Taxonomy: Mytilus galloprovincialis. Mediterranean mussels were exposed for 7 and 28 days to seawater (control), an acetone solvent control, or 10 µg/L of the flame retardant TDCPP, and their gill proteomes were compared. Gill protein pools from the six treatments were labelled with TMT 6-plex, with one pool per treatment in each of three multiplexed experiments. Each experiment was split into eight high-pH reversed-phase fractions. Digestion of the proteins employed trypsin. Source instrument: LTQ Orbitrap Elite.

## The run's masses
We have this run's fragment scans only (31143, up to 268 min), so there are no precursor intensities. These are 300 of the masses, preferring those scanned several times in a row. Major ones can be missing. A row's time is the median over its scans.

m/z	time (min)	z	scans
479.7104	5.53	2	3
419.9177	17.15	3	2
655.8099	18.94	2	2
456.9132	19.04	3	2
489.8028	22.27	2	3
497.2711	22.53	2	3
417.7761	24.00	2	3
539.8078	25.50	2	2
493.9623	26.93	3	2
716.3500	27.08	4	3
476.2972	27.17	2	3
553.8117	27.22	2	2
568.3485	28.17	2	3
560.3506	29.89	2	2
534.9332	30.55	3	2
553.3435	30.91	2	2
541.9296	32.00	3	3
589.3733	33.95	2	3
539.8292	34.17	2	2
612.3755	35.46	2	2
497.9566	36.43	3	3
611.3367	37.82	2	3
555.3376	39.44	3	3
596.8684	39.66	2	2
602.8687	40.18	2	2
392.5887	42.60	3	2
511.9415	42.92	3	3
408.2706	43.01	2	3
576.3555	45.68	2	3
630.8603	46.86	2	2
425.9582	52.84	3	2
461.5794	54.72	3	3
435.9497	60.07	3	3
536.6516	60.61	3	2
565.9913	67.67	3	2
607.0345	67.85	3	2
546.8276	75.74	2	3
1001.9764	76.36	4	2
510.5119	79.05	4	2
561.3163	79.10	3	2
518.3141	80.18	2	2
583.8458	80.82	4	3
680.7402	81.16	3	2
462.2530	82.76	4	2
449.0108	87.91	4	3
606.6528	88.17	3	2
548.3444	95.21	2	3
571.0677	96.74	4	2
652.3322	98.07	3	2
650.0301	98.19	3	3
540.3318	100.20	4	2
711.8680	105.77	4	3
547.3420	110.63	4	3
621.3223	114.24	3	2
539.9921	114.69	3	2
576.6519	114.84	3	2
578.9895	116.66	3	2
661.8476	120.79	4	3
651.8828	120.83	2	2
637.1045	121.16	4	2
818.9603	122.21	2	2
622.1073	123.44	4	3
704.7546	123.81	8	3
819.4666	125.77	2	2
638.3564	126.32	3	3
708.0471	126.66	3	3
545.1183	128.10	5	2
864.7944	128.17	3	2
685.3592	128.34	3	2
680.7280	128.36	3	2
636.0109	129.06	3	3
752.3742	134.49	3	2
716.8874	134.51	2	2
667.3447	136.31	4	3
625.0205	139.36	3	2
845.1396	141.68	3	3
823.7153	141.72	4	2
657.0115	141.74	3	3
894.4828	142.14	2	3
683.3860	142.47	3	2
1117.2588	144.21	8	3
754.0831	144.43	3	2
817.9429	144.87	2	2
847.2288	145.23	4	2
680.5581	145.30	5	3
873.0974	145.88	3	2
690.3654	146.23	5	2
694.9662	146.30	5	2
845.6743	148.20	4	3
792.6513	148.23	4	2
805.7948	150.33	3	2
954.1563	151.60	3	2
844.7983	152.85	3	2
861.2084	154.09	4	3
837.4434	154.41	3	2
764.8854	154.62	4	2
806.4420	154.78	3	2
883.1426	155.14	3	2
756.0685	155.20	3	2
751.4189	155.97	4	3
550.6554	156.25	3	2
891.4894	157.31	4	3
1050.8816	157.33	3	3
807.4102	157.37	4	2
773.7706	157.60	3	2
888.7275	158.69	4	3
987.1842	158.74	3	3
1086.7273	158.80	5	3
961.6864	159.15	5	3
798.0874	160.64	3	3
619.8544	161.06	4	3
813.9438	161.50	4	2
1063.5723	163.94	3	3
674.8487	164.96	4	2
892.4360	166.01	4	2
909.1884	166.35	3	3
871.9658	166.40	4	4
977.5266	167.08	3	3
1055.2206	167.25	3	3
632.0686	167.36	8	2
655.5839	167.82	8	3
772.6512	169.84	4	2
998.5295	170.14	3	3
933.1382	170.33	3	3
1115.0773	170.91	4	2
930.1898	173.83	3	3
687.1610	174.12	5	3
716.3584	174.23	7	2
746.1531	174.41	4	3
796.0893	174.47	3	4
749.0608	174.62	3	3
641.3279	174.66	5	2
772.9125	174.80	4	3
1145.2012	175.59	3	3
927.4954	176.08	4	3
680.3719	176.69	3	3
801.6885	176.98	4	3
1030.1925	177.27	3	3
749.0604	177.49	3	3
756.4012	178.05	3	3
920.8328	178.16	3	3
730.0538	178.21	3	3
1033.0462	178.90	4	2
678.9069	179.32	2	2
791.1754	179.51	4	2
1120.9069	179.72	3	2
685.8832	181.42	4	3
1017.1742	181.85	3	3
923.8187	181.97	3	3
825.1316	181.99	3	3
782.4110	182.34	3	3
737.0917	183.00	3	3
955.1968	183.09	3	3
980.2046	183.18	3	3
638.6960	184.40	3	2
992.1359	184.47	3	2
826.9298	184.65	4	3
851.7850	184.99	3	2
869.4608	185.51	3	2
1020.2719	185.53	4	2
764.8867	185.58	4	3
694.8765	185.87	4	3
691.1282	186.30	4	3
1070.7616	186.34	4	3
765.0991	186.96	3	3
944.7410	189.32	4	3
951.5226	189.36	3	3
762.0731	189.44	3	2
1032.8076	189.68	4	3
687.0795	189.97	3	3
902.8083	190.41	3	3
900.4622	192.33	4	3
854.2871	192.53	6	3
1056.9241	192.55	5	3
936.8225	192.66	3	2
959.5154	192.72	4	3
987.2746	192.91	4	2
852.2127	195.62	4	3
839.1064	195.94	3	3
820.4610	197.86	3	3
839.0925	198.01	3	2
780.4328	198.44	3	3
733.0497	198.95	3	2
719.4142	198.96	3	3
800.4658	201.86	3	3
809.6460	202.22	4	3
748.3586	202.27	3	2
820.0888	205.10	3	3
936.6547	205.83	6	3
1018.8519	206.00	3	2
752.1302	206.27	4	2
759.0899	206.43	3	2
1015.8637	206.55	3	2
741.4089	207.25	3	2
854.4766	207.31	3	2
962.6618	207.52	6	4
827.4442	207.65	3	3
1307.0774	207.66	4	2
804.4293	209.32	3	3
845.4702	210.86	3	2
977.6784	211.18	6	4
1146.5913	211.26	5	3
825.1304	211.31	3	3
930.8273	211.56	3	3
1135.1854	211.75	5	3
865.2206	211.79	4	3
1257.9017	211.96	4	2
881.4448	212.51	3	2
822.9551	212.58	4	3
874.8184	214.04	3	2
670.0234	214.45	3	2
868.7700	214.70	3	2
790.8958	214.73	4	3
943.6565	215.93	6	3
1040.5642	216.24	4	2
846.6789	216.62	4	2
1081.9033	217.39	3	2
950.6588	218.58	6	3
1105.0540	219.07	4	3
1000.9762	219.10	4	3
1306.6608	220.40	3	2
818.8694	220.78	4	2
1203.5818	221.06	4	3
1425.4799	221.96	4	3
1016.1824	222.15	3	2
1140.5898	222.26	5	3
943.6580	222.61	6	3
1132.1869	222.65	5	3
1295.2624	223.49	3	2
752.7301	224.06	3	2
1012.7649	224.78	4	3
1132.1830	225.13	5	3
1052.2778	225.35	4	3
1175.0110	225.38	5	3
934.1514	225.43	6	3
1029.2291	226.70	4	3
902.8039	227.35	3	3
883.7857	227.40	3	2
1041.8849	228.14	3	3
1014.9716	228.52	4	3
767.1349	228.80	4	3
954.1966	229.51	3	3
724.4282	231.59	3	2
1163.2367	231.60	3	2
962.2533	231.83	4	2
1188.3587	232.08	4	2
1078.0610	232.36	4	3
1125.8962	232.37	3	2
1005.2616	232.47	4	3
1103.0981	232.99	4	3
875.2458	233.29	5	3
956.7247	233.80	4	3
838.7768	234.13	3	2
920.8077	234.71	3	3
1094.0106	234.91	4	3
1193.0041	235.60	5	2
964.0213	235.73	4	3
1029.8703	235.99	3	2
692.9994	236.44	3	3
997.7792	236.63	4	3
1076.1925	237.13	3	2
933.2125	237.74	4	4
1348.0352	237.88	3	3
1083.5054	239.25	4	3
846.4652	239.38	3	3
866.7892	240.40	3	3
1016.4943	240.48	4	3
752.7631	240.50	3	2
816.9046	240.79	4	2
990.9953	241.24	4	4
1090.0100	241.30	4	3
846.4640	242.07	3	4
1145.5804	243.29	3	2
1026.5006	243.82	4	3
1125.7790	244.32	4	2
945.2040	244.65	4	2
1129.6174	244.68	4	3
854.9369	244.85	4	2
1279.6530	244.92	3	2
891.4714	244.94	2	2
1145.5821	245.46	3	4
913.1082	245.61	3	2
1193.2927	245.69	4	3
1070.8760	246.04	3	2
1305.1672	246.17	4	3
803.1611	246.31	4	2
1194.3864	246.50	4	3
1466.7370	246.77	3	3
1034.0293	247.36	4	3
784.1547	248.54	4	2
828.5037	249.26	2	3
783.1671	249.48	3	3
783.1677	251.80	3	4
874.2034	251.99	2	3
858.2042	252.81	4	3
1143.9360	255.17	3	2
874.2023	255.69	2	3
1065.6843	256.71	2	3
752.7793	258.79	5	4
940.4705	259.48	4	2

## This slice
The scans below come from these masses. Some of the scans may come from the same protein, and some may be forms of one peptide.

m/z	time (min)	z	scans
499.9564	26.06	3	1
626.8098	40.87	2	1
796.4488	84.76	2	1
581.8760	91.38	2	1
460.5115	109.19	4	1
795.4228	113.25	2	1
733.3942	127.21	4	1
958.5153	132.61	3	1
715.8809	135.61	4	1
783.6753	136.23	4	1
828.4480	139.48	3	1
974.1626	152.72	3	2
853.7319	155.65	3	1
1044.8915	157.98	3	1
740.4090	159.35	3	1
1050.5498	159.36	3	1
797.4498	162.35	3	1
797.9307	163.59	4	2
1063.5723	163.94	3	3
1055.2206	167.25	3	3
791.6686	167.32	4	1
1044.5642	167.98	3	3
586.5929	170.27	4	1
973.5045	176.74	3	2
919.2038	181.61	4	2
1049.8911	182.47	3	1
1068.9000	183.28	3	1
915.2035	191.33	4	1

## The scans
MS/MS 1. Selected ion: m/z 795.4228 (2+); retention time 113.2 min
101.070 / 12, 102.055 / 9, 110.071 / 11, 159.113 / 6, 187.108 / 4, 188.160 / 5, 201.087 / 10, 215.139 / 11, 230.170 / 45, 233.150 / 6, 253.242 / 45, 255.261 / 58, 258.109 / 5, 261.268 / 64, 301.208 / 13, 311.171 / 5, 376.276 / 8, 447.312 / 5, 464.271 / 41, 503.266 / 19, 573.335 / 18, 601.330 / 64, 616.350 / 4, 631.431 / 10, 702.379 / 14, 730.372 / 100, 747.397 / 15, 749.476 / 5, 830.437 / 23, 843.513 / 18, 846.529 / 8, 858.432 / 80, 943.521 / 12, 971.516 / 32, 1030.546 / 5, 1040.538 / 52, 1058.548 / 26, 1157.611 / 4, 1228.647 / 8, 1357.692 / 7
Ions assigned: y2 (233.15), b1 (301.21), b2 (464.27), b3 (601.33), b4 (730.37), b5 (858.43), b6 (971.52), b7 (1058.55), b8 (1157.61), b9 (1228.65), b10 (1357.69), y1-H2O (102.06), y2-H2O (215.14), b7-H2O (1040.54), a3 (573.34), a4 (702.38), a5 (830.44), a6 (943.52), a7 (1030.55), internal-SV-CO (159.11), internal-SV (187.11), internal-AE (201.09), internal-EQ (258.11), immonium Q (101.07), immonium H (110.07), cleaved tag (230.17)
Peptide candidates: {"(+229.16)-AYHEQLSVAEIT": "99%"}
Protein: Tubulin alpha chain (MGAL_10B003789, A0A8B6G8A7)

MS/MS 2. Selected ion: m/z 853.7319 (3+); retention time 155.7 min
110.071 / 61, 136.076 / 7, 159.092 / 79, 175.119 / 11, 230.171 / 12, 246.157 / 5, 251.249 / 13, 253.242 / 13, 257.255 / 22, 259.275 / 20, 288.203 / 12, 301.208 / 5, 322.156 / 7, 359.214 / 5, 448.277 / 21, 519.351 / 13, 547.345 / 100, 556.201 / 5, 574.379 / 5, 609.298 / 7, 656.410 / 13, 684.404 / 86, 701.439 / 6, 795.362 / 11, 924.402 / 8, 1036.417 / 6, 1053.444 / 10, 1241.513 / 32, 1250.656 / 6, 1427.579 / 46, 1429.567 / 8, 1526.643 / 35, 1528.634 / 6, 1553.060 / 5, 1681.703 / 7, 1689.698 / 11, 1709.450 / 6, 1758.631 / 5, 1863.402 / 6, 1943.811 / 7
Ions assigned: y1 (175.12), y2 (246.16), y5 (609.30), y7 (795.36), y8 (924.40), y9 (1053.44), y11 (1241.51), y13 (1427.58), y14 (1526.64), y15 (1689.70), b1 (301.21), b2 (448.28), b3 (547.35), b4 (684.40), y9-NH3 (1036.42), a3 (519.35), a4 (656.41), immonium H (110.07), immonium Y (136.08), immonium W (159.09), cleaved tag (230.17)
Peptide candidates: {"(+229.16)-AFVHWYVGEGMEEGEFSEAR": "99%"}
Protein: Tubulin alpha chain (MGAL_10B003789, A0A8B6G8A7)

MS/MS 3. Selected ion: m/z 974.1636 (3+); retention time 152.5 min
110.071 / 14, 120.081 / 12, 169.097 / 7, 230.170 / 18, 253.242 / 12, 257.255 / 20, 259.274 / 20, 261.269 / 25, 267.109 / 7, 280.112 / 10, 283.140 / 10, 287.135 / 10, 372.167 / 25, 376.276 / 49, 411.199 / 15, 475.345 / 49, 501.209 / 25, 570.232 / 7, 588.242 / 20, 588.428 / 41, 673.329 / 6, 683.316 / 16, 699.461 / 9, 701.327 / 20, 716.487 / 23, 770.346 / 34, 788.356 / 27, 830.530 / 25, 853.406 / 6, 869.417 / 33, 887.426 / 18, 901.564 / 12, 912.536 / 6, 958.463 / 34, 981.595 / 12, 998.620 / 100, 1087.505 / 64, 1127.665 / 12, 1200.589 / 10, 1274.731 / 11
Ions assigned: y1 (376.28), y2 (475.35), y3 (588.43), y4 (716.49), y5 (830.53), y6 (901.56), y7 (998.62), y8 (1127.67), y9 (1274.73), b3 (372.17), b4 (501.21), b5 (588.24), b6 (701.33), b7 (788.36), b8 (887.43), b9 (958.46), b10 (1087.51), b11 (1200.59), y4-NH3 (699.46), y7-NH3 (981.60), b5-H2O (570.23), b6-H2O (683.32), b7-H2O (770.35), b8-H2O (869.42), a6 (673.33), internal-PA (169.10), internal-HE (267.11), internal-PAN (283.14), internal-TNA (287.14), internal-PANQ (411.20), immonium H (110.07), immonium F (120.08), cleaved tag (230.17)
Peptide candidates: {"AYHESLSVAEITNAC(+57.02)FEPANQLVK(+229.16)": "99%"}
Protein: a variant or close relative of Tubulin alpha chain (MGAL_10B003789, A0A8B6G8A7)

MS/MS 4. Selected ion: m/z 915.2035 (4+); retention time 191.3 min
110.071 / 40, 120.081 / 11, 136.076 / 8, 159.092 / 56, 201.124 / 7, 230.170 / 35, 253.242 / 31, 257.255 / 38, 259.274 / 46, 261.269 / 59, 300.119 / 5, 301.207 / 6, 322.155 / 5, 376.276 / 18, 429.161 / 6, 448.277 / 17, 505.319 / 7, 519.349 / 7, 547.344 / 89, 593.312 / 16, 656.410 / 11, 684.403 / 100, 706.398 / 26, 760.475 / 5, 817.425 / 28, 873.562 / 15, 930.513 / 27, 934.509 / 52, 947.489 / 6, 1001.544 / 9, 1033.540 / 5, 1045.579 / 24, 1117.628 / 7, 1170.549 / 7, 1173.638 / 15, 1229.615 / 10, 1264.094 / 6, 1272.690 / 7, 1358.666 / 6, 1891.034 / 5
Relative to scan 2, this peptide measures about 1098.61 Da heavier. Shared peaks include scan 2's b1, b2, b3 and b4.
Ions assigned: y1 (376.28), y2 (505.32), y5 (760.48), y6 (873.56), y8 (1117.63), y15²⁺ (947.49), b1 (301.21), b2 (448.28), b3 (547.34), b4 (684.40), b6 (1033.54), a3 (519.35), a4 (656.41), immonium H (110.07), immonium F (120.08), immonium Y (136.08), immonium W (159.09), cleaved tag (230.17)
Peptide candidates: {"(+229.16)-AFVHWYVGEGMEEGEFSEAREDLAALEK(+229.16)": "90%"}
Protein: Tubulin alpha chain (MGAL_10B003789, A0A8B6G8A7)

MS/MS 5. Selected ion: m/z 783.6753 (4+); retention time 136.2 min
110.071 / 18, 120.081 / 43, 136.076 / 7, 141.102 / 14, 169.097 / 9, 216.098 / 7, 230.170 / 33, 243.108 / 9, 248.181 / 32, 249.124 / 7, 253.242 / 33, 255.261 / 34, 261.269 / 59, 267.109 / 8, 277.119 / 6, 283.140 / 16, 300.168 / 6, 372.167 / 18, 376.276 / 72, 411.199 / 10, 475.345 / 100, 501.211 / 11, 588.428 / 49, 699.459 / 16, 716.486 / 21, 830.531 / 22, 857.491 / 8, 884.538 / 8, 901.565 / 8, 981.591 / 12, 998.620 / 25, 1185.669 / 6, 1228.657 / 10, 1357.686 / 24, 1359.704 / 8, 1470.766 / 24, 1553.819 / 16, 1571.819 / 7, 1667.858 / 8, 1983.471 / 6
Ions assigned: y1 (376.28), y2 (475.35), y3 (588.43), y4 (716.49), y5 (830.53), y6 (901.57), y7 (998.62), b9 (1228.66), b10 (1357.69), b11 (1470.77), b12 (1571.82), y4-NH3 (699.46), y6-NH3 (884.54), y7-NH3 (981.59), b12-H2O (1553.82), b13-H2O (1667.86), internal-PA-CO (141.10), internal-PA (169.10), internal-TN (216.10), internal-NQ (243.11), internal-TF (249.12), internal-HE (267.11), internal-FE (277.12), internal-PAN (283.14), internal-PANQ (411.20), immonium H (110.07), immonium F (120.08), immonium Y (136.08), cleaved tag (230.17)
Peptide candidates: {"(+229.16)-AYHEQLSVAEITNATFEPANQLVK(+229.16)": "90%"}
Protein: a variant or close relative of Tubulin alpha chain (MGAL_10B003789, A0A8B6G8A7)

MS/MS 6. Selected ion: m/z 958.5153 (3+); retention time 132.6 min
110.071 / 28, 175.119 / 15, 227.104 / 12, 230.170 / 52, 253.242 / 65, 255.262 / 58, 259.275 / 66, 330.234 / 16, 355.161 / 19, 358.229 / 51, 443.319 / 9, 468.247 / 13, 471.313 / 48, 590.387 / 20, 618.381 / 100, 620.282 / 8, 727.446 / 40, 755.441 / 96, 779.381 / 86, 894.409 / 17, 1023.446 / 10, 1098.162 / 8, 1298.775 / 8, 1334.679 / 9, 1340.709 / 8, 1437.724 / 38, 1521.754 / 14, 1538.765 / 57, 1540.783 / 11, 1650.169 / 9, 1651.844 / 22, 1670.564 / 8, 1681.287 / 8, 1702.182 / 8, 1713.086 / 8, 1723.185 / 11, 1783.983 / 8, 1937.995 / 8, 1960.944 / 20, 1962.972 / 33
Ions assigned: y1 (175.12), y7 (779.38), y8 (894.41), y9 (1023.45), y11 (1437.72), y12 (1538.77), y13 (1651.84), b1 (358.23), b2 (471.31), b3 (618.38), b4 (755.44), y5-NH3 (620.28), y12-NH3 (1521.75), a1 (330.23), a2 (443.32), a3 (590.39), a4 (727.45), internal-PE (227.10), internal-PEQ (355.16), internal-PEQL (468.25), immonium H (110.07), cleaved tag (230.17)
Peptide candidates: {"(+229.16)-QLFHPEQLITGK(+229.16)EDAANNYAR": "99%"}
Protein: Tubulin alpha chain (MGAL_10B003789, A0A8B6G8A7)

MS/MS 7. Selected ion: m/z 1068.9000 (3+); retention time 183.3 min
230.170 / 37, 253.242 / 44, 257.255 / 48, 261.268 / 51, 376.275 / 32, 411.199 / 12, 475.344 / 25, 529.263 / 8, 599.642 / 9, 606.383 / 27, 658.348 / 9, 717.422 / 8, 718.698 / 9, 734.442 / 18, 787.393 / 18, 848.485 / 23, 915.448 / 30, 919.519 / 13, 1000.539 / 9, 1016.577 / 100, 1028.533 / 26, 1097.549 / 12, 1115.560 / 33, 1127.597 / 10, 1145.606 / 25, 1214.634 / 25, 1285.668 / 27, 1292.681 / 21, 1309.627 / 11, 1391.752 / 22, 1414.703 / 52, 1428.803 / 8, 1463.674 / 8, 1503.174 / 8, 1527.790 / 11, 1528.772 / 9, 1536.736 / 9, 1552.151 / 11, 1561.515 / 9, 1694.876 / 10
Ions assigned: y1 (376.28), y2 (475.34), y3 (606.38), y4 (734.44), y5 (848.49), y6 (919.52), y7 (1016.58), y8 (1145.61), y9 (1292.68), y10 (1391.75), b3 (658.35), b4 (787.39), b5 (915.45), b6 (1028.53), b7 (1115.56), b8 (1214.63), b9 (1285.67), b10 (1414.70), b11 (1527.79), y4-NH3 (717.42), y8-H2O (1127.60), b7-H2O (1097.55), a6 (1000.54), internal-PANQ (411.20), cleaved tag (230.17)
Peptide candidates: {"(+229.16)-AYH(+57.02)EQLSVAEITNAVFEPANQMVK(+229.16)": "70%", "something unlisted": "30%"}
Protein: a variant or close relative of Tubulin alpha chain (MGAL_10B003789, A0A8B6G8A7), if the peptide is right

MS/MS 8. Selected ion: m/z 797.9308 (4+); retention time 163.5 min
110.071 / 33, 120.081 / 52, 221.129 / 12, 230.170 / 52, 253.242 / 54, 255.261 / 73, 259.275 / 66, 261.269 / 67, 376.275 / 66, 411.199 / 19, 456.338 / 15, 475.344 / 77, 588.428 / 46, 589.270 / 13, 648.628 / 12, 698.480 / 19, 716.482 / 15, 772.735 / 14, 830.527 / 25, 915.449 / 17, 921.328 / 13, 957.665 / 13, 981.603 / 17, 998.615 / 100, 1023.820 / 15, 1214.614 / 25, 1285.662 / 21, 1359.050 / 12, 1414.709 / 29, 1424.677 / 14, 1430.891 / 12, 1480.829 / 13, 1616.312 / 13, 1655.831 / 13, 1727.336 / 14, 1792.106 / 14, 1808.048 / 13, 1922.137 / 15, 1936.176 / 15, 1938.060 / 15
Ions assigned: y1 (376.28), y2 (475.34), y3 (588.43), y4 (716.48), y5 (830.53), y7 (998.62), b5 (915.45), b8 (1214.61), b9 (1285.66), b10 (1414.71), y7-NH3 (981.60), internal-PANQ (411.20), immonium H (110.07), immonium F (120.08), cleaved tag (230.17)
Peptide candidates: {"(+229.16)-AYH(+57.02)EQLSVAEITNATFEPANQLVK(+229.16)": "35%", "something unlisted": "65%"}
Protein: a variant or close relative of Tubulin alpha chain (MGAL_10B003789, A0A8B6G8A7), if the peptide is right

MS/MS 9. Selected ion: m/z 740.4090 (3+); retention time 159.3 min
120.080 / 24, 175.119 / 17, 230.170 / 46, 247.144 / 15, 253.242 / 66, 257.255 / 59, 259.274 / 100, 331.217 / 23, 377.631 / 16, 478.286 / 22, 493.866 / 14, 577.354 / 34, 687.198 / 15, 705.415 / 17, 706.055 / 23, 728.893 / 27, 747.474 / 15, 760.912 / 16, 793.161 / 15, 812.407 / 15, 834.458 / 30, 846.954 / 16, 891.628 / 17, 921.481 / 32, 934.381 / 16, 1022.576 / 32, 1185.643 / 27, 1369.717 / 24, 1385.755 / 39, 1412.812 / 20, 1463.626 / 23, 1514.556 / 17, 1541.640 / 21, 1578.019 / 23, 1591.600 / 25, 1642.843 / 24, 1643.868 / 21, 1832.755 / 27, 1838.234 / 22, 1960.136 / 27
Ions assigned: y1 (175.12), y6 (1022.58), y7 (1185.64), y9 (1385.76), y11 (1642.84), b1 (331.22), b2 (478.29), b3 (577.35), b4 (705.42), b5 (834.46), b6 (921.48), immonium F (120.08), cleaved tag (230.17)
Peptide candidates: {"(+229.16)-TFVQESIYDEFVK(+229.16)R": "99%"}
Protein: aldehyde dehydrogenase (NAD(+)) (MGAL_10B092380B, A0A8B6DV58)

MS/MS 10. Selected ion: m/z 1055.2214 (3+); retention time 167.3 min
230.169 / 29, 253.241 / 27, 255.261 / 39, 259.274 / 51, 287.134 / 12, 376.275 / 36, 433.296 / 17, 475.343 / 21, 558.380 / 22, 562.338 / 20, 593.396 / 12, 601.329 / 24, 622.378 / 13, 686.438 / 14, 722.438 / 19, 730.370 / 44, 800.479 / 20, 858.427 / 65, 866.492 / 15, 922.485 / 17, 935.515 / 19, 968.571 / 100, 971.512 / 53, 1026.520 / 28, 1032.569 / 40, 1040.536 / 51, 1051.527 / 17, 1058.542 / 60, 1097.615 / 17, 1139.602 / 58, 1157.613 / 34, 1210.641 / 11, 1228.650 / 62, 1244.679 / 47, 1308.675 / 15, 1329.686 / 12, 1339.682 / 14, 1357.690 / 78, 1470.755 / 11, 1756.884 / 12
Against scan 1, this peptide measures about 1573.81 Da heavier. The peaks in common include scan 1's b3, b4, b5, b6, b7, b8, b9 and b10.
Ions assigned: y1 (376.28), y2 (475.34), y3 (622.38), y6 (935.52), y7 (1032.57), y9 (1308.68), b3 (601.33), b4 (730.37), b5 (858.43), b6 (971.51), b7 (1058.54), b8 (1157.61), b9 (1228.65), b10 (1357.69), y3-CH4SO (558.38), y4-CH4SO (686.44), y5-CH4SO (800.48), y7-CH4SO (968.57), y8-CH4SO (1097.62), y9-CH4SO (1244.68), b7-H2O (1040.54), b8-H2O (1139.60), b9-H2O (1210.64), b10-H2O (1339.68), internal-TNA (287.13), cleaved tag (230.17)
Peptide candidates: {"(+229.16)-AYHEQLSVAEITNAVFEPANQM(+15.99)VK(+229.16)": "99%"}
Protein: a variant or close relative of Tubulin alpha chain (MGAL_10B003789, A0A8B6G8A7)

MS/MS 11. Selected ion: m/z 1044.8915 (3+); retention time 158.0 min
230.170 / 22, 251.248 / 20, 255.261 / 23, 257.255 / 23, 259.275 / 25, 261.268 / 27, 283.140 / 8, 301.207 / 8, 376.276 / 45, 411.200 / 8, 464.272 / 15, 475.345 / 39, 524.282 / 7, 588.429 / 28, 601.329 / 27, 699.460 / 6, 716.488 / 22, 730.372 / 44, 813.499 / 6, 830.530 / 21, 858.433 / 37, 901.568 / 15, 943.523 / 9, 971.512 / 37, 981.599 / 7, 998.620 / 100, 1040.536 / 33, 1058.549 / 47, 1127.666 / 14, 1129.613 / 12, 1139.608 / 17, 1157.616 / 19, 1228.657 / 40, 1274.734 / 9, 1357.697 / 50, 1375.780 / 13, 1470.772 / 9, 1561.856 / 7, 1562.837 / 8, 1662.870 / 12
Relative to scan 5, this peptide measures about 0.98 Da heavier. Shared peaks include that scan's b11, y1, y2, y3, y4, y5, y6 and y7.
Ions assigned: y1 (376.28), y2 (475.35), y3 (588.43), y4 (716.49), y5 (830.53), y6 (901.57), y7 (998.62), y8 (1127.67), y9 (1274.73), y10 (1375.78), y12 (1561.86), b1 (301.21), b2 (464.27), b3 (601.33), b4 (730.37), b5 (858.43), b6 (971.51), b7 (1058.55), b8 (1157.62), b9 (1228.66), b10 (1357.70), b11 (1470.77), y4-NH3 (699.46), y5-NH3 (813.50), y7-NH3 (981.60), y19-NH3²⁺ (1129.61), b7-H2O (1040.54), b8-H2O (1139.61), a6 (943.52), internal-PAN (283.14), internal-PANQ (411.20), internal-PANQL (524.28), cleaved tag (230.17)
Peptide candidates: {"(+229.16)-AYHEQLSVAEITN(+0.98)ATFEPANQLVK(+229.16)": "95%"}
Protein: a variant or close relative of Tubulin alpha chain (MGAL_10B003789, A0A8B6G8A7)

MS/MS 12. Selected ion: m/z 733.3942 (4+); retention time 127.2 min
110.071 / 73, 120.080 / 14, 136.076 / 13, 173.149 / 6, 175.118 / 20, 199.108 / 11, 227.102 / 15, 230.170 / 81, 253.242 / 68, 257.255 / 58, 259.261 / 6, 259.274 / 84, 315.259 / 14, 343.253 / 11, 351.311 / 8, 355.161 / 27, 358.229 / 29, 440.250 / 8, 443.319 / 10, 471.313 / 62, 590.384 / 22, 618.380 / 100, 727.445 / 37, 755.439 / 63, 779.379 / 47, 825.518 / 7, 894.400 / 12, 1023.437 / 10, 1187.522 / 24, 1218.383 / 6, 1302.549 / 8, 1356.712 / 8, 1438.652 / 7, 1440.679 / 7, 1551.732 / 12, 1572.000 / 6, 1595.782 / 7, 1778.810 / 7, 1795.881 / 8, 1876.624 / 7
Ions assigned: y1 (175.12), y7 (779.38), y8 (894.40), b1 (358.23), b2 (471.31), b3 (618.38), b4 (755.44), a2 (443.32), a3 (590.38), a4 (727.45), immonium H (110.07), immonium F (120.08), immonium Y (136.08), cleaved tag (230.17)
Peptide candidates: {"(+229.16)-QLFHPE(+57.02)QLITGK(+229.16)EDAANNYAR": "15%", "(+229.16)-QLFHPEQLITGK(+229.16)E(+57.02)DAANNYAR": "15%", "something unlisted": "70%"}
Protein: Tubulin alpha chain (MGAL_10B003789, A0A8B6G8A7), if the peptide is right

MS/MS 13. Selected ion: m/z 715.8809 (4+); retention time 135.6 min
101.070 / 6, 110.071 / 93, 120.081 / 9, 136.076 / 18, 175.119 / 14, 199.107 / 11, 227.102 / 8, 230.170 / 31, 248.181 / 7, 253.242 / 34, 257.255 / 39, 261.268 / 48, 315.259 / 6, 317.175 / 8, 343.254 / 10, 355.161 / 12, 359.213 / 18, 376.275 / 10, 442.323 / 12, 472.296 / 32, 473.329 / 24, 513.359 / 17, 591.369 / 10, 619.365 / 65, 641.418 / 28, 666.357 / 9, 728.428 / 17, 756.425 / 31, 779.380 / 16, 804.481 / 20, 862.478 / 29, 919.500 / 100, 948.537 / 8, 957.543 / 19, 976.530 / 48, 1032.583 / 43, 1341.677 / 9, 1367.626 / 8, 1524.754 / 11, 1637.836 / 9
Ions assigned: y1 (175.12), y7 (779.38), y12 (1524.75), y13 (1637.84), b1 (359.21), b2 (472.30), b3 (619.37), b4 (756.43), a3 (591.37), a4 (728.43), internal-PEQ (355.16), immonium Q (101.07), immonium H (110.07), immonium F (120.08), immonium Y (136.08), cleaved tag (230.17)
Peptide candidates: {"(+229.16)-ELFHPEQLISGK(+229.16)EDAANNYAR": "90%"}
Protein: a variant or close relative of Tubulin alpha chain (MGAL_10B003789, A0A8B6G8A7)

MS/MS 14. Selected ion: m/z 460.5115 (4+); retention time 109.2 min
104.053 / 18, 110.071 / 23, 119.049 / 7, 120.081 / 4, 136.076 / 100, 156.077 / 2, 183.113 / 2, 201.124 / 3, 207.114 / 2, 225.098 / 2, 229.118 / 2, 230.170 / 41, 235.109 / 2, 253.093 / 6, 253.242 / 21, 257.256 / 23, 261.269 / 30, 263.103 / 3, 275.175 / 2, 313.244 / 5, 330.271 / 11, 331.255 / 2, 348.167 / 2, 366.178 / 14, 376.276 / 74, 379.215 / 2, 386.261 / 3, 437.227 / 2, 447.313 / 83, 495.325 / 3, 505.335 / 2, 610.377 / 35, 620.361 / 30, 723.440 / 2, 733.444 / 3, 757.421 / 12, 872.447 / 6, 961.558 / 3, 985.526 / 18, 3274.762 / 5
Ions assigned: y1 (376.28), y2 (447.31), y3 (610.38), b2 (229.12), b3 (366.18), b4 (723.44), b6 (985.53), b3-H2O (348.17), a2 (201.12), internal-YA-CO (207.11), internal-DH-CO (225.10), internal-YA (235.11), internal-DH (253.09), internal-FD (263.10), internal-HK(+229.16) (495.33), internal-K(+229.16)F (505.34), internal-K(+229.16)FD (620.36), internal-K(+229.16)FDL (733.44), internal-DHK(+229.16)F (757.42), immonium M (104.05), immonium H (110.07), immonium F (120.08), immonium Y (136.08), cleaved tag (230.17)
Peptide candidates: {"LDHK(+229.16)FDLMYAK(+229.16)": "99%"}
Protein: Tubulin alpha chain (MGAL_10B003789, A0A8B6G8A7)

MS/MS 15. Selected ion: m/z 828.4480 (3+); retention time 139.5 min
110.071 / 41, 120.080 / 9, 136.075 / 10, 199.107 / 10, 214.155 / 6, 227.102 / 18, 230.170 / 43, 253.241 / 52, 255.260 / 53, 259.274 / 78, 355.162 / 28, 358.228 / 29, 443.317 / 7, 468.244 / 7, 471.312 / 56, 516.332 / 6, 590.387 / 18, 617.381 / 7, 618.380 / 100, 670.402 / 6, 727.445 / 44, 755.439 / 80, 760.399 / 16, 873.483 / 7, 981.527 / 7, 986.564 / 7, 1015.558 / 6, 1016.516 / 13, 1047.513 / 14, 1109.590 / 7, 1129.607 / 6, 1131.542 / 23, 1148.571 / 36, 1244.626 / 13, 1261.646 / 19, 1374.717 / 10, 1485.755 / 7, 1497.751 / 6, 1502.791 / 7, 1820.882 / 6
Relative to scan 6, the neutral mass is about 390.20 Da lighter. Recurring here: that scan's b1, b2, b3 and b4. Moved by the same mass: scan 6's y11 to 1047.51 (y8 here), y12 to 1148.57 (y9 here), y13 to 1261.65 (y10 here).
Ions assigned: y8 (1047.51), y9 (1148.57), y10 (1261.65), y11 (1374.72), y12 (1502.79), b1 (358.23), b2 (471.31), b3 (618.38), b4 (755.44), b6 (981.53), b7 (1109.59), y9-NH3 (1131.54), y10-NH3 (1244.63), y12-NH3 (1485.76), a2 (443.32), a3 (590.39), a4 (727.45), internal-PE-CO (199.11), internal-PE (227.10), internal-PEQ (355.16), internal-PEQL (468.24), internal-TGK(+229.16) (516.33), immonium H (110.07), immonium F (120.08), cleaved tag (230.17)
Peptide candidates: {"(+229.16)-QLFHPEQLITGK(+229.16)EDAANN": "99%"}
Protein: Tubulin alpha chain (MGAL_10B003789, A0A8B6G8A7)

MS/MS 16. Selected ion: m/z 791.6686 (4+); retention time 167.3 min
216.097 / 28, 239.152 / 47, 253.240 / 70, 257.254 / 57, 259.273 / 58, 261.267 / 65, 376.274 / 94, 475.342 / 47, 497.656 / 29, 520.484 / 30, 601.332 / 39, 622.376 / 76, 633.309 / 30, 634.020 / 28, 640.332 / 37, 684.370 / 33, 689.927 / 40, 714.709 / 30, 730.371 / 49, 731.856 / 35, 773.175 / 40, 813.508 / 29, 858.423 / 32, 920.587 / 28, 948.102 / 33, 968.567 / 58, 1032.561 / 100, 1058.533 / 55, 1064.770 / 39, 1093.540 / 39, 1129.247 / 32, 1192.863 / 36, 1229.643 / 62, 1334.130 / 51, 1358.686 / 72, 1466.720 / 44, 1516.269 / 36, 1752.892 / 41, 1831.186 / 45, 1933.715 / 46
The same neutral mass as scan 10, at another charge and at about the same time. Recurring here: that scan's b3, b4, b5, b7, y1, y2, y3 and y7.
Ions assigned: y1 (376.27), y2 (475.34), y3 (622.38), y7 (1032.56), b3 (601.33), b4 (730.37), b5 (858.42), b7 (1058.53), y7-CH4SO (968.57)
Peptide candidates: {"(+229.16)-AYHEQLSVAEITNAVFEPANQM(+15.99)VK(+229.16)": "90%"}
Protein: a variant or close relative of Tubulin alpha chain (MGAL_10B003789, A0A8B6G8A7)

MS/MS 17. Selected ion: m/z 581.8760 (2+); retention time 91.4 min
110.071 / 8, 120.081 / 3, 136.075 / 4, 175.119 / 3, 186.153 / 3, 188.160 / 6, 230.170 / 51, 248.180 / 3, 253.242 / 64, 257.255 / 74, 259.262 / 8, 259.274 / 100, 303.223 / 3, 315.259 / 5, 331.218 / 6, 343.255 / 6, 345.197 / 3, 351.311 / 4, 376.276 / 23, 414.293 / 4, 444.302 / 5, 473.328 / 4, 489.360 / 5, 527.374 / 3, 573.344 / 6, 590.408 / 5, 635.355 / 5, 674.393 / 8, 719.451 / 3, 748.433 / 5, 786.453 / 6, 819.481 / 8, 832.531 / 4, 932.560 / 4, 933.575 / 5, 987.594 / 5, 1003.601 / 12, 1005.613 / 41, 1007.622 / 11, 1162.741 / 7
Ions assigned: nothing assigned
Peptide candidates: none found

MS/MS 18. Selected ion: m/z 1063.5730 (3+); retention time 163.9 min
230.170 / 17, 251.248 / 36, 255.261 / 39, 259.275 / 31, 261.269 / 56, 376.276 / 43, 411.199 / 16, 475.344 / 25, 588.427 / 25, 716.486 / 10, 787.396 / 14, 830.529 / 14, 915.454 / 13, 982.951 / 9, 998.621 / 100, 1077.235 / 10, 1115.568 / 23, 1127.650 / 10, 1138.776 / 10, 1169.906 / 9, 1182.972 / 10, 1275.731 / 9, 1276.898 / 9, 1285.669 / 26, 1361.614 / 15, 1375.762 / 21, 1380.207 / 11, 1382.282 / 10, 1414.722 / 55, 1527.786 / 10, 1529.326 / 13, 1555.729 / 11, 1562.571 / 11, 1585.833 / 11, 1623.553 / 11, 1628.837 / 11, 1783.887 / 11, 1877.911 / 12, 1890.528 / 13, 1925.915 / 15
Against scan 5, the neutral mass is about 57.03 Da heavier. Shared peaks include that scan's y1, y2, y3, y4, y5 and y7. Moved by the same mass: that scan's b9 to 1285.67, b10 to 1414.72, b11 to 1527.79, b12 to 1628.84.
Ions assigned: y1 (376.28), y2 (475.34), y3 (588.43), y4 (716.49), y5 (830.53), y7 (998.62), y8 (1127.65), y10 (1375.76), b4 (787.40), b5 (915.45), b7 (1115.57), b9 (1285.67), b10 (1414.72), b11 (1527.79), b12 (1628.84), internal-PANQ (411.20), cleaved tag (230.17)
Peptide candidates: {"(+229.16)-AYH(+57.02)EQLSVAEITNATFEPANQLVK(+229.16)": "65%", "something unlisted": "35%"}
Protein: a variant or close relative of Tubulin alpha chain (MGAL_10B003789, A0A8B6G8A7), if the peptide is right

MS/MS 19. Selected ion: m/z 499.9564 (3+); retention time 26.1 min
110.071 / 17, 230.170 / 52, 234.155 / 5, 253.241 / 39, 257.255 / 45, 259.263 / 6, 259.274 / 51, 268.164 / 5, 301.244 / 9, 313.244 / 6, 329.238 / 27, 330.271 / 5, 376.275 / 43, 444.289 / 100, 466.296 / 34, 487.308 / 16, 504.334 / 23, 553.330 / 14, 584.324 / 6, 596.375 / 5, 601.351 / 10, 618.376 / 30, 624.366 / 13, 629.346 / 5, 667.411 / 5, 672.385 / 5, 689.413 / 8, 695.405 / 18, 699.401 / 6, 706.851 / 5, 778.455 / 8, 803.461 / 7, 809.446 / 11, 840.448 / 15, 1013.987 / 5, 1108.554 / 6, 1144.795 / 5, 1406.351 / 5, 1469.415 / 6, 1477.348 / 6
Ions assigned: y1 (376.28), y2 (504.33), y3 (618.38), y4 (689.41), y5 (803.46), b1 (329.24), b2 (466.30), b3 (553.33), b4 (624.37), b5 (695.41), b6 (809.45), y2-NH3 (487.31), y3-NH3 (601.35), y4-NH3 (672.39), b3-H2O²⁺ (268.16), a1 (301.24), a4 (596.38), a5 (667.41), immonium H (110.07), cleaved tag (230.17)
Peptide candidates: {"(+229.16)-VHSAANANQK(+229.16)": "99%"}
Protein: CCR4-NOT transcription complex subunit 3 (A0A126Q9B1)

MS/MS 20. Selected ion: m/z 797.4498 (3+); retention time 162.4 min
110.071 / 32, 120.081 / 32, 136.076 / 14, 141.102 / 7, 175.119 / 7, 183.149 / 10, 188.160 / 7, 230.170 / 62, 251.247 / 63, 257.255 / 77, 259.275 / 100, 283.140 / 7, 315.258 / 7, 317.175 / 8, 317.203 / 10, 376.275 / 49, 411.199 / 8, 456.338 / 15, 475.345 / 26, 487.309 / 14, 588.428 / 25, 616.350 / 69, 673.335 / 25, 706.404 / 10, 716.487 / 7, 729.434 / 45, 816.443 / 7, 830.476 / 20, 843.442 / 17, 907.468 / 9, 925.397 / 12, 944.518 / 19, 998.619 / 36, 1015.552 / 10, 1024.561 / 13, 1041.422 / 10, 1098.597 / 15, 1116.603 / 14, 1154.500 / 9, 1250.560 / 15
Compared with scan 5, the neutral mass is about 741.34 Da lighter. Recurring here: scan 5's y1, y2, y3, y4 and y7. Shifted by that mass: scan 5's b9 to 487.31 (b3 here), b10 to 616.35 (b4 here), b11 to 729.43 (b5 here), b12 to 830.48 (b6 here).
Ions assigned: y1 (376.28), y2 (475.35), y3 (588.43), y4 (716.49), y7 (998.62), b1 (317.20), b3 (487.31), b4 (616.35), b5 (729.43), b6 (830.48), b7 (944.52), b8 (1015.55), b9 (1116.60), b9-H2O (1098.60), internal-PAN (283.14), internal-PANQ (411.20), immonium F (120.08), cleaved tag (230.17)
Peptide candidates: {"(+229.16)-SVAEITNATFEPANQLVK(+229.16)": "99%"}
Protein: a variant or close relative of Tubulin alpha chain (MGAL_10B003789, A0A8B6G8A7)

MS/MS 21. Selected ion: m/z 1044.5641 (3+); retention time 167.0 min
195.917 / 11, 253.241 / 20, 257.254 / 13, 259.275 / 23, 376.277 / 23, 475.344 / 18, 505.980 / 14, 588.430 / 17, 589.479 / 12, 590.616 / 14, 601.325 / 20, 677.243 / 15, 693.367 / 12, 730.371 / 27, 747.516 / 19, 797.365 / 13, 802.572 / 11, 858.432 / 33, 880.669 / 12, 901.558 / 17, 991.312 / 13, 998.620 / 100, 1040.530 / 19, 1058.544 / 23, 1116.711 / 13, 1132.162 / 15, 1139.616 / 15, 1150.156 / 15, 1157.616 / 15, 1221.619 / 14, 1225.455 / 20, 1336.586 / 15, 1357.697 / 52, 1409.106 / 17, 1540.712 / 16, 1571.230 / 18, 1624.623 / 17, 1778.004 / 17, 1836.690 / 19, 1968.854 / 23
The same neutral mass as scan 5, in a different charge state, but 31 min later. Recurring here: scan 5's b10, y1, y2, y3, y6 and y7.
Ions assigned: y1 (376.28), y2 (475.34), y3 (588.43), y6 (901.56), y7 (998.62), b3 (601.33), b4 (730.37), b5 (858.43), b7 (1058.54), b8 (1157.62), b10 (1357.70), b7-H2O (1040.53), b8-H2O (1139.62)
Peptide candidates: {"(+229.16)-AYHEQLSVAEITNATFEPANQLVK(+229.16)": "90%"}
Protein: a variant or close relative of Tubulin alpha chain (MGAL_10B003789, A0A8B6G8A7)

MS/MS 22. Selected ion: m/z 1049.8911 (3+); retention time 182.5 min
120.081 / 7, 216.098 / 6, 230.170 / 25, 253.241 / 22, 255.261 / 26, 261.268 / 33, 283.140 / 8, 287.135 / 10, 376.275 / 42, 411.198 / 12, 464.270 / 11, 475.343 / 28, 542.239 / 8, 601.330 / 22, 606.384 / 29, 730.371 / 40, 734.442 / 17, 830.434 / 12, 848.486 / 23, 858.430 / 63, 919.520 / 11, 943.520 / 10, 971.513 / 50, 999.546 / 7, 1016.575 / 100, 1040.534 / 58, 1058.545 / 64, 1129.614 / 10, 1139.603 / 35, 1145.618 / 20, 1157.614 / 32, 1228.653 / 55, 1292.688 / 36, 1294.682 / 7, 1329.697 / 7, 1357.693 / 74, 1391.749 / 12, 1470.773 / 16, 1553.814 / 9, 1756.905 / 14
Compared with scan 10, the neutral mass is about 15.99 Da lighter. Recurring here: scan 10's b5, b6, b7, b8, b9, b10, y1 and y2. Moved by the same mass: scan 10's y3 to 606.38, y6 to 919.52, y7 to 1016.58, y9 to 1292.69.
Ions assigned: y1 (376.28), y2 (475.34), y3 (606.38), y4 (734.44), y5 (848.49), y6 (919.52), y7 (1016.58), y8 (1145.62), y9 (1292.69), y10 (1391.75), b2 (464.27), b3 (601.33), b4 (730.37), b5 (858.43), b6 (971.51), b7 (1058.55), b8 (1157.61), b9 (1228.65), b10 (1357.69), b11 (1470.77), b14 (1756.91), y7-NH3 (999.55), y13-H2O²⁺ (830.43), b7-H2O (1040.53), b8-H2O (1139.60), b12-H2O (1553.81), a6 (943.52), a8 (1129.61), a10 (1329.70), internal-TN (216.10), internal-PAN (283.14), internal-TNA (287.14), internal-PANQ (411.20), internal-PANQM (542.24), immonium F (120.08), cleaved tag (230.17)
Peptide candidates: {"(+229.16)-AYHEQLSVAEITNAVFEPANQMVK(+229.16)": "99%"}
Protein: a variant or close relative of Tubulin alpha chain (MGAL_10B003789, A0A8B6G8A7)

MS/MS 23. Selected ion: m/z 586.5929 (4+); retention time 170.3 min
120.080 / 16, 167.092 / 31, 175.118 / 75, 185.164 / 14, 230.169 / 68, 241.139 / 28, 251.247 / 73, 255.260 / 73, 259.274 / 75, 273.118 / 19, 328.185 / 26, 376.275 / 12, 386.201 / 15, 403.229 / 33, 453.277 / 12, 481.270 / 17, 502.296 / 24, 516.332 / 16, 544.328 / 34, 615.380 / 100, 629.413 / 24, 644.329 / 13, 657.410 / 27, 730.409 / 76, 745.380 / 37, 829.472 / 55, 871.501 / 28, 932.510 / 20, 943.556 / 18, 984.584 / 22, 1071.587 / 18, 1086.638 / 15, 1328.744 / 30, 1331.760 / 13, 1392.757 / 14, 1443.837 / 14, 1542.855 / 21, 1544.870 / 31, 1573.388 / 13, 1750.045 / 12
Ions assigned: y1 (175.12), y3 (403.23), y4 (502.30), y5 (615.38), y6 (730.41), y7 (829.47), b2 (481.27), b2²⁺ (241.14), b3 (644.33), b4 (745.38), y2-NH3 (273.12), y3-NH3 (386.20), a2 (453.28), internal-IVD (328.19), internal-GK(+229.16)E (544.33), internal-TIGK(+229.16) (629.41), internal-IGK(+229.16)E (657.41), cleaved tag (230.17)
Peptide candidates: {"(+229.16)-GH(+57.02)YTIGK(+229.16)EIVDLVLDR": "75%", "something unlisted": "25%"}
Protein: Tubulin alpha chain (MGAL_10B003789, A0A8B6G8A7), if the peptide is right

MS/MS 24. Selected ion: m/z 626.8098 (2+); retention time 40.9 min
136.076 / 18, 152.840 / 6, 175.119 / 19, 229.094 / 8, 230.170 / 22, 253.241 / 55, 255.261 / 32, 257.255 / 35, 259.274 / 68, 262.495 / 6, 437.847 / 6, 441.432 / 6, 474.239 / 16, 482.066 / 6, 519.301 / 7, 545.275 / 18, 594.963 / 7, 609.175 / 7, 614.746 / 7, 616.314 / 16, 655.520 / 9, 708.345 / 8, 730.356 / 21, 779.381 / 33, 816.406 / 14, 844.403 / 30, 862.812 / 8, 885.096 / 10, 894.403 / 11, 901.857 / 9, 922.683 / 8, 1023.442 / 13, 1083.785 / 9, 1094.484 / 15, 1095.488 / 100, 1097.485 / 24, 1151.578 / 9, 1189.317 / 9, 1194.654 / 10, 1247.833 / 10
Relative to scan 6, the neutral mass is about 1620.92 Da lighter. Shared peaks include that scan's y1, y7 and y8.
Ions assigned: y1 (175.12), y6 (708.35), y7 (779.38), y8 (894.40), b2 (474.24), b3 (545.28), b4 (616.31), b5 (730.36), b6 (844.40), a6 (816.41), immonium Y (136.08), cleaved tag (230.17)
Peptide candidates: {"(+229.16)-EDAANNYAR": "99%"}
Protein: Tubulin alpha chain (MGAL_10B003789, A0A8B6G8A7)

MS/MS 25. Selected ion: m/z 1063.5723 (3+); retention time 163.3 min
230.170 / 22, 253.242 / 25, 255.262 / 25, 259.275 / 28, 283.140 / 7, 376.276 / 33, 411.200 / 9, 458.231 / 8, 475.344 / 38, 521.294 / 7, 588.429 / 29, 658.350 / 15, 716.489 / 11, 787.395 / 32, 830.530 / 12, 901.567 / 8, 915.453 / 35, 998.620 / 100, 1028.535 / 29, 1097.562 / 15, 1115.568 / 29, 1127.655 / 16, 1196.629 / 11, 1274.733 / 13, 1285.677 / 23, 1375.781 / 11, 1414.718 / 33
Ions assigned: y1 (376.28), y2 (475.34), y3 (588.43), y4 (716.49), y5 (830.53), y6 (901.57), y7 (998.62), y8 (1127.66), y9 (1274.73), y10 (1375.78), b3 (658.35), b4 (787.40), b5 (915.45), b5²⁺ (458.23), b6 (1028.54), b7 (1115.57), b9 (1285.68), b10 (1414.72), b7-H2O (1097.56), b8-H2O (1196.63), internal-PAN (283.14), internal-PANQ (411.20), cleaved tag (230.17)
Peptide candidates: {"(+229.16)-AYH(+57.02)EQLSVAEITNATFEPANQLVK(+229.16)": "35%", "something unlisted": "65%"}
Protein: a variant or close relative of Tubulin alpha chain (MGAL_10B003789, A0A8B6G8A7), if the peptide is right

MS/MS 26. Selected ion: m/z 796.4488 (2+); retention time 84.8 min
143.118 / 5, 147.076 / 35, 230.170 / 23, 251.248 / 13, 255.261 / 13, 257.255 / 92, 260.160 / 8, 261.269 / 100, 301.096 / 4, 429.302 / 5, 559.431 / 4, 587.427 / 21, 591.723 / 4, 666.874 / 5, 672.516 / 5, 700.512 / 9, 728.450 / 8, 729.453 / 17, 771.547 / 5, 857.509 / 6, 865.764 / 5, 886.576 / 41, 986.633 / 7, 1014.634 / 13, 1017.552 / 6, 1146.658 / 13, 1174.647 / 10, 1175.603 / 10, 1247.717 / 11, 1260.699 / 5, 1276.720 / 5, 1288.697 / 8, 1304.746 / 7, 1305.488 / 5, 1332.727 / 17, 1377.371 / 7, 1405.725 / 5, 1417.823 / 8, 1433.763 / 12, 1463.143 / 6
Ions assigned: y1 (147.08), y2 (260.16), b1 (587.43), b2 (700.51), b3 (771.55), b4 (886.58), b5 (1014.63), b8 (1332.73), b8²⁺ (666.87), a1 (559.43), a2 (672.52), a5 (986.63), a8 (1304.75), cleaved tag (230.17)
Peptide candidates: {"(+229.16)-K(+229.16)LADQC(+57.02)TGLQ": "99%"}
Protein: Tubulin alpha chain (MGAL_10B003789, A0A8B6G8A7)

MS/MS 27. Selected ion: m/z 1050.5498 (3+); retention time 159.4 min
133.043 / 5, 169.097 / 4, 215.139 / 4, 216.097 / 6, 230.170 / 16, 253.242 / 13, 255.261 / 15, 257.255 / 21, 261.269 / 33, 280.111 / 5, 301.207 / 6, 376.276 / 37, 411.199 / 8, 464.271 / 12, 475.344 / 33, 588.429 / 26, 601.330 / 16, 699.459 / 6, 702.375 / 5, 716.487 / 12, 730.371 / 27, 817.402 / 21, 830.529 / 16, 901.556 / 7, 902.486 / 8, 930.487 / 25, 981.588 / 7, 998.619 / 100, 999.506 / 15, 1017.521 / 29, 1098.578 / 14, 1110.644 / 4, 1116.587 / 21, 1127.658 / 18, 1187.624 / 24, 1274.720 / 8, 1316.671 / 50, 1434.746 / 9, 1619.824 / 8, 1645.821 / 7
Compared with scan 3, the neutral mass is about 229.16 Da heavier. Shared peaks include that scan's y1, y2, y3, y4, y5, y7, y8 and y9. Moved by the same mass: that scan's b3 to 601.33, b4 to 730.37, b5 to 817.40, b6 to 930.49, b7 to 1017.52.
Ions assigned: y1 (376.28), y2 (475.34), y3 (588.43), y4 (716.49), y5 (830.53), y7 (998.62), y8 (1127.66), y9 (1274.72), y10 (1434.75), b1 (301.21), b2 (464.27), b3 (601.33), b4 (730.37), b5 (817.40), b6 (930.49), b7 (1017.52), b8 (1116.59), b9 (1187.62), b10 (1316.67), y4-NH3 (699.46), y7-NH3 (981.59), y8-NH3 (1110.64), b7-H2O (999.51), b8-H2O (1098.58), a4 (702.38), a6 (902.49), internal-PA (169.10), internal-IT (215.14), internal-TN (216.10), internal-PANQ (411.20), immonium C(cam) (133.04), cleaved tag (230.17)
Peptide candidates: {"(+229.16)-AYHESLSVAEITNAC(+57.02)FEPANQLVK(+229.16)": "99%"}
Protein: a variant or close relative of Tubulin alpha chain (MGAL_10B003789, A0A8B6G8A7)

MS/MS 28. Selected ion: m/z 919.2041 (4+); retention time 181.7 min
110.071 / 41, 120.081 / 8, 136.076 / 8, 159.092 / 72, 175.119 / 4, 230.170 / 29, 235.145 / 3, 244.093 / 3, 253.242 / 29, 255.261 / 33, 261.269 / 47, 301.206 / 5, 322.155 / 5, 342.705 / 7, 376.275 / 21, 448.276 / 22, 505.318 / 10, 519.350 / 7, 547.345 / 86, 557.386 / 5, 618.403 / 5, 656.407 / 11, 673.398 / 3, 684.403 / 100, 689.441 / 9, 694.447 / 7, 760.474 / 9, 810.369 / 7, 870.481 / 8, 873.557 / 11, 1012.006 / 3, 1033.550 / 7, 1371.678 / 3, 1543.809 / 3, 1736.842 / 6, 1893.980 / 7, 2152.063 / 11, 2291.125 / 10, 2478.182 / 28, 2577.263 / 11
Relative to scan 4, the neutral mass is about 16.00 Da heavier. Shared peaks include scan 4's b2, b3, b4, b6, y1, y2, y5 and y6.
Ions assigned: y1 (376.28), y2 (505.32), y3 (618.40), y4 (689.44), y5 (760.47), y6 (873.56), y15 (1893.98), y16²⁺ (1012.01), y17 (2152.06), b1 (301.21), b2 (448.28), b3 (547.35), b4 (684.40), b4²⁺ (342.71), b5 (870.48), b6 (1033.55), y12-NH3 (1543.81), y21-CH4SO (2478.18), y22-CH4SO (2577.26), a3 (519.35), a4 (656.41), internal-GEG (244.09), immonium H (110.07), immonium F (120.08), immonium Y (136.08), immonium W (159.09), cleaved tag (230.17)
Peptide candidates: {"(+229.16)-AFVHWYVGEGM(+15.99)EEGEFSEAREDLAALEK(+229.16)": "99%"}
Protein: Tubulin alpha chain (MGAL_10B003789, A0A8B6G8A7)

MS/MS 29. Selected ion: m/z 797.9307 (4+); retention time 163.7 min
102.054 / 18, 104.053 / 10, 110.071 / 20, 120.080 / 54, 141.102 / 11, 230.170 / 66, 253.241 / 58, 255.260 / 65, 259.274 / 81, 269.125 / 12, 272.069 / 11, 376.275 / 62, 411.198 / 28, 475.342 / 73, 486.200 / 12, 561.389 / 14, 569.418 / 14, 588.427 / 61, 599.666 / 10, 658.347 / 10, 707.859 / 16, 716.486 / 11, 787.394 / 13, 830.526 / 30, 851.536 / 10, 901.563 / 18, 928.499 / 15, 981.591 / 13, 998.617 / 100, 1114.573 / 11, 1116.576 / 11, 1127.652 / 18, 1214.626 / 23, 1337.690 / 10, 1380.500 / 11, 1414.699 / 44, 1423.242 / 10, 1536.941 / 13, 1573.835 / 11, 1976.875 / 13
Against scan 5, this peptide measures about 57.02 Da heavier. The peaks in common include that scan's y1, y2, y3, y4, y5, y6 and y7. Shifted by that mass: scan 5's b10 to 1414.70.
Ions assigned: y1 (376.28), y2 (475.34), y3 (588.43), y4 (716.49), y5 (830.53), y6 (901.56), y7 (998.62), y8 (1127.65), b3 (658.35), b4 (787.39), b8 (1214.63), b10 (1414.70), b10²⁺ (707.86), y7-NH3 (981.59), internal-PANQ (411.20), immonium E (102.05), immonium H (110.07), immonium F (120.08), cleaved tag (230.17)
Peptide candidates: {"(+229.16)-AYH(+57.02)EQLSVAEITNATFEPANQLVK(+229.16)": "70%", "something unlisted": "30%"}
Protein: a variant or close relative of Tubulin alpha chain (MGAL_10B003789, A0A8B6G8A7), if the peptide is right

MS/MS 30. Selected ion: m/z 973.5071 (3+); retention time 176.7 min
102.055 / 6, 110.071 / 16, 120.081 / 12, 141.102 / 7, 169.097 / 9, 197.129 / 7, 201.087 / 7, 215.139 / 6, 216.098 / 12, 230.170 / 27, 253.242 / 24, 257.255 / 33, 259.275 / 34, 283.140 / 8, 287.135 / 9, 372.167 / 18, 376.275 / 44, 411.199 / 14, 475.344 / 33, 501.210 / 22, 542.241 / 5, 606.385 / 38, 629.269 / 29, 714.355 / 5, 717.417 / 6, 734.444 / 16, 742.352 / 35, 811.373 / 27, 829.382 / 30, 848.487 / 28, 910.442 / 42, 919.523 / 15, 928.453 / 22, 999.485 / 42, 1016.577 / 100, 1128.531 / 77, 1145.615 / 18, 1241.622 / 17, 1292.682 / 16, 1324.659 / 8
Compared with scan 22, the neutral mass is about 229.15 Da lighter. Recurring here: that scan's y2, y3, y4, y5, y6, y7, y8 and y9. Shifted by that mass: scan 22's b4 to 501.21, b5 to 629.27, b6 to 742.35, b7 to 829.38, b8 to 928.45.
Ions assigned: y1 (376.28), y2 (475.34), y3 (606.39), y4 (734.44), y5 (848.49), y6 (919.52), y7 (1016.58), y8 (1145.62), y9 (1292.68), b3 (372.17), b4 (501.21), b5 (629.27), b6 (742.35), b7 (829.38), b8 (928.45), b9 (999.49), b10 (1128.53), b11 (1241.62), y4-NH3 (717.42), b7-H2O (811.37), b8-H2O (910.44), b12-H2O (1324.66), a6 (714.36), internal-PA-CO (141.10), internal-PA (169.10), internal-IT-H2O (197.13), internal-AE (201.09), internal-IT (215.14), internal-TN (216.10), internal-PAN (283.14), internal-TNA (287.14), internal-PANQ (411.20), internal-PANQM (542.24), immonium E (102.06), immonium H (110.07), immonium F (120.08), cleaved tag (230.17)
Peptide candidates: {"AYHEQLSVAEITNAVFEPANQMVK(+229.16)": "99%"}
Protein: a variant or close relative of Tubulin alpha chain (MGAL_10B003789, A0A8B6G8A7)

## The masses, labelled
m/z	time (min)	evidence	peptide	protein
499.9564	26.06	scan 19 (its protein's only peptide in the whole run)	(+229.16)-VHSAANANQK(+229.16)	CCR4-NOT transcription complex subunit 3 (A0A126Q9B1) (rests on one peptide)
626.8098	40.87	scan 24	(+229.16)-EDAANNYAR	Tubulin alpha chain (A0A8B6G8A7)
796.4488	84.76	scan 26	(+229.16)-K(+229.16)LADQC(+57.02)TGLQ	Tubulin alpha chain (A0A8B6G8A7)
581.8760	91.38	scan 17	not assigned	-
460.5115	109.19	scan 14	LDHK(+229.16)FDLMYAK(+229.16)	Tubulin alpha chain (A0A8B6G8A7)
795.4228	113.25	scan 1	(+229.16)-AYHEQLSVAEIT	Tubulin alpha chain (A0A8B6G8A7)
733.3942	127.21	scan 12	(+229.16)-QLFHPE(+57.02)QLITGK(+229.16)EDAANNYAR (only a guess)	Tubulin alpha chain (A0A8B6G8A7), if the peptide is right
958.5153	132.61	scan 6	(+229.16)-QLFHPEQLITGK(+229.16)EDAANNYAR	Tubulin alpha chain (A0A8B6G8A7)
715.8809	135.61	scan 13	(+229.16)-ELFHPEQLISGK(+229.16)EDAANNYAR	a variant or close relative of Tubulin alpha chain (A0A8B6G8A7)
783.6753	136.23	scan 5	(+229.16)-AYHEQLSVAEITNATFEPANQLVK(+229.16)	a variant or close relative of Tubulin alpha chain (A0A8B6G8A7)
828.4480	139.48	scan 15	(+229.16)-QLFHPEQLITGK(+229.16)EDAANN	Tubulin alpha chain (A0A8B6G8A7)
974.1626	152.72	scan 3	AYHESLSVAEITNAC(+57.02)FEPANQLVK(+229.16)	a variant or close relative of Tubulin alpha chain (A0A8B6G8A7)
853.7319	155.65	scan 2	(+229.16)-AFVHWYVGEGMEEGEFSEAR	Tubulin alpha chain (A0A8B6G8A7)
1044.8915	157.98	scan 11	(+229.16)-AYHEQLSVAEITN(+0.98)ATFEPANQLVK(+229.16)	a variant or close relative of Tubulin alpha chain (A0A8B6G8A7)
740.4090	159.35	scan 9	(+229.16)-TFVQESIYDEFVK(+229.16)R	aldehyde dehydrogenase (NAD(+)) (A0A8B6DV58)
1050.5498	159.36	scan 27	(+229.16)-AYHESLSVAEITNAC(+57.02)FEPANQLVK(+229.16)	a variant or close relative of Tubulin alpha chain (A0A8B6G8A7)
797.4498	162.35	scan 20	(+229.16)-SVAEITNATFEPANQLVK(+229.16)	a variant or close relative of Tubulin alpha chain (A0A8B6G8A7)
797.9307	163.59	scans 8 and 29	(+229.16)-AYH(+57.02)EQLSVAEITNATFEPANQLVK(+229.16) (uncertain)	a variant or close relative of Tubulin alpha chain (A0A8B6G8A7), if the peptide is right
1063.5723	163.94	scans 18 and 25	(+229.16)-AYH(+57.02)EQLSVAEITNATFEPANQLVK(+229.16) (uncertain)	a variant or close relative of Tubulin alpha chain (A0A8B6G8A7), if the peptide is right
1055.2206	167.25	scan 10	(+229.16)-AYHEQLSVAEITNAVFEPANQM(+15.99)VK(+229.16)	a variant or close relative of Tubulin alpha chain (A0A8B6G8A7)
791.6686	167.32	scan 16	(+229.16)-AYHEQLSVAEITNAVFEPANQM(+15.99)VK(+229.16)	a variant or close relative of Tubulin alpha chain (A0A8B6G8A7)
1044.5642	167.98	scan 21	(+229.16)-AYHEQLSVAEITNATFEPANQLVK(+229.16)	a variant or close relative of Tubulin alpha chain (A0A8B6G8A7)
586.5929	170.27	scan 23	(+229.16)-GH(+57.02)YTIGK(+229.16)EIVDLVLDR (uncertain)	Tubulin alpha chain (A0A8B6G8A7), if the peptide is right
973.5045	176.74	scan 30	AYHEQLSVAEITNAVFEPANQMVK(+229.16)	a variant or close relative of Tubulin alpha chain (A0A8B6G8A7)
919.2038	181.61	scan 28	(+229.16)-AFVHWYVGEGM(+15.99)EEGEFSEAREDLAALEK(+229.16)	Tubulin alpha chain (A0A8B6G8A7)
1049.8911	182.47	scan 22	(+229.16)-AYHEQLSVAEITNAVFEPANQMVK(+229.16)	a variant or close relative of Tubulin alpha chain (A0A8B6G8A7)
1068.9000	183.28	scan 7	(+229.16)-AYH(+57.02)EQLSVAEITNAVFEPANQMVK(+229.16) (uncertain)	a variant or close relative of Tubulin alpha chain (A0A8B6G8A7), if the peptide is right
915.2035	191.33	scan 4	(+229.16)-AFVHWYVGEGMEEGEFSEAREDLAALEK(+229.16)	Tubulin alpha chain (A0A8B6G8A7)

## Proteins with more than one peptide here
- Scans 1, 2, 3, 4, 5, 6, 10, 11, 13, 14, 15, 16, 20, 21, 22, 24, 26, 27, 28 and 30: 13 peptides of Tubulin alpha chain (MGAL_10B003789, A0A8B6G8A7) or of its close relatives. Scans 7, 8, 12, 18, 23, 25 and 29 may belong here too.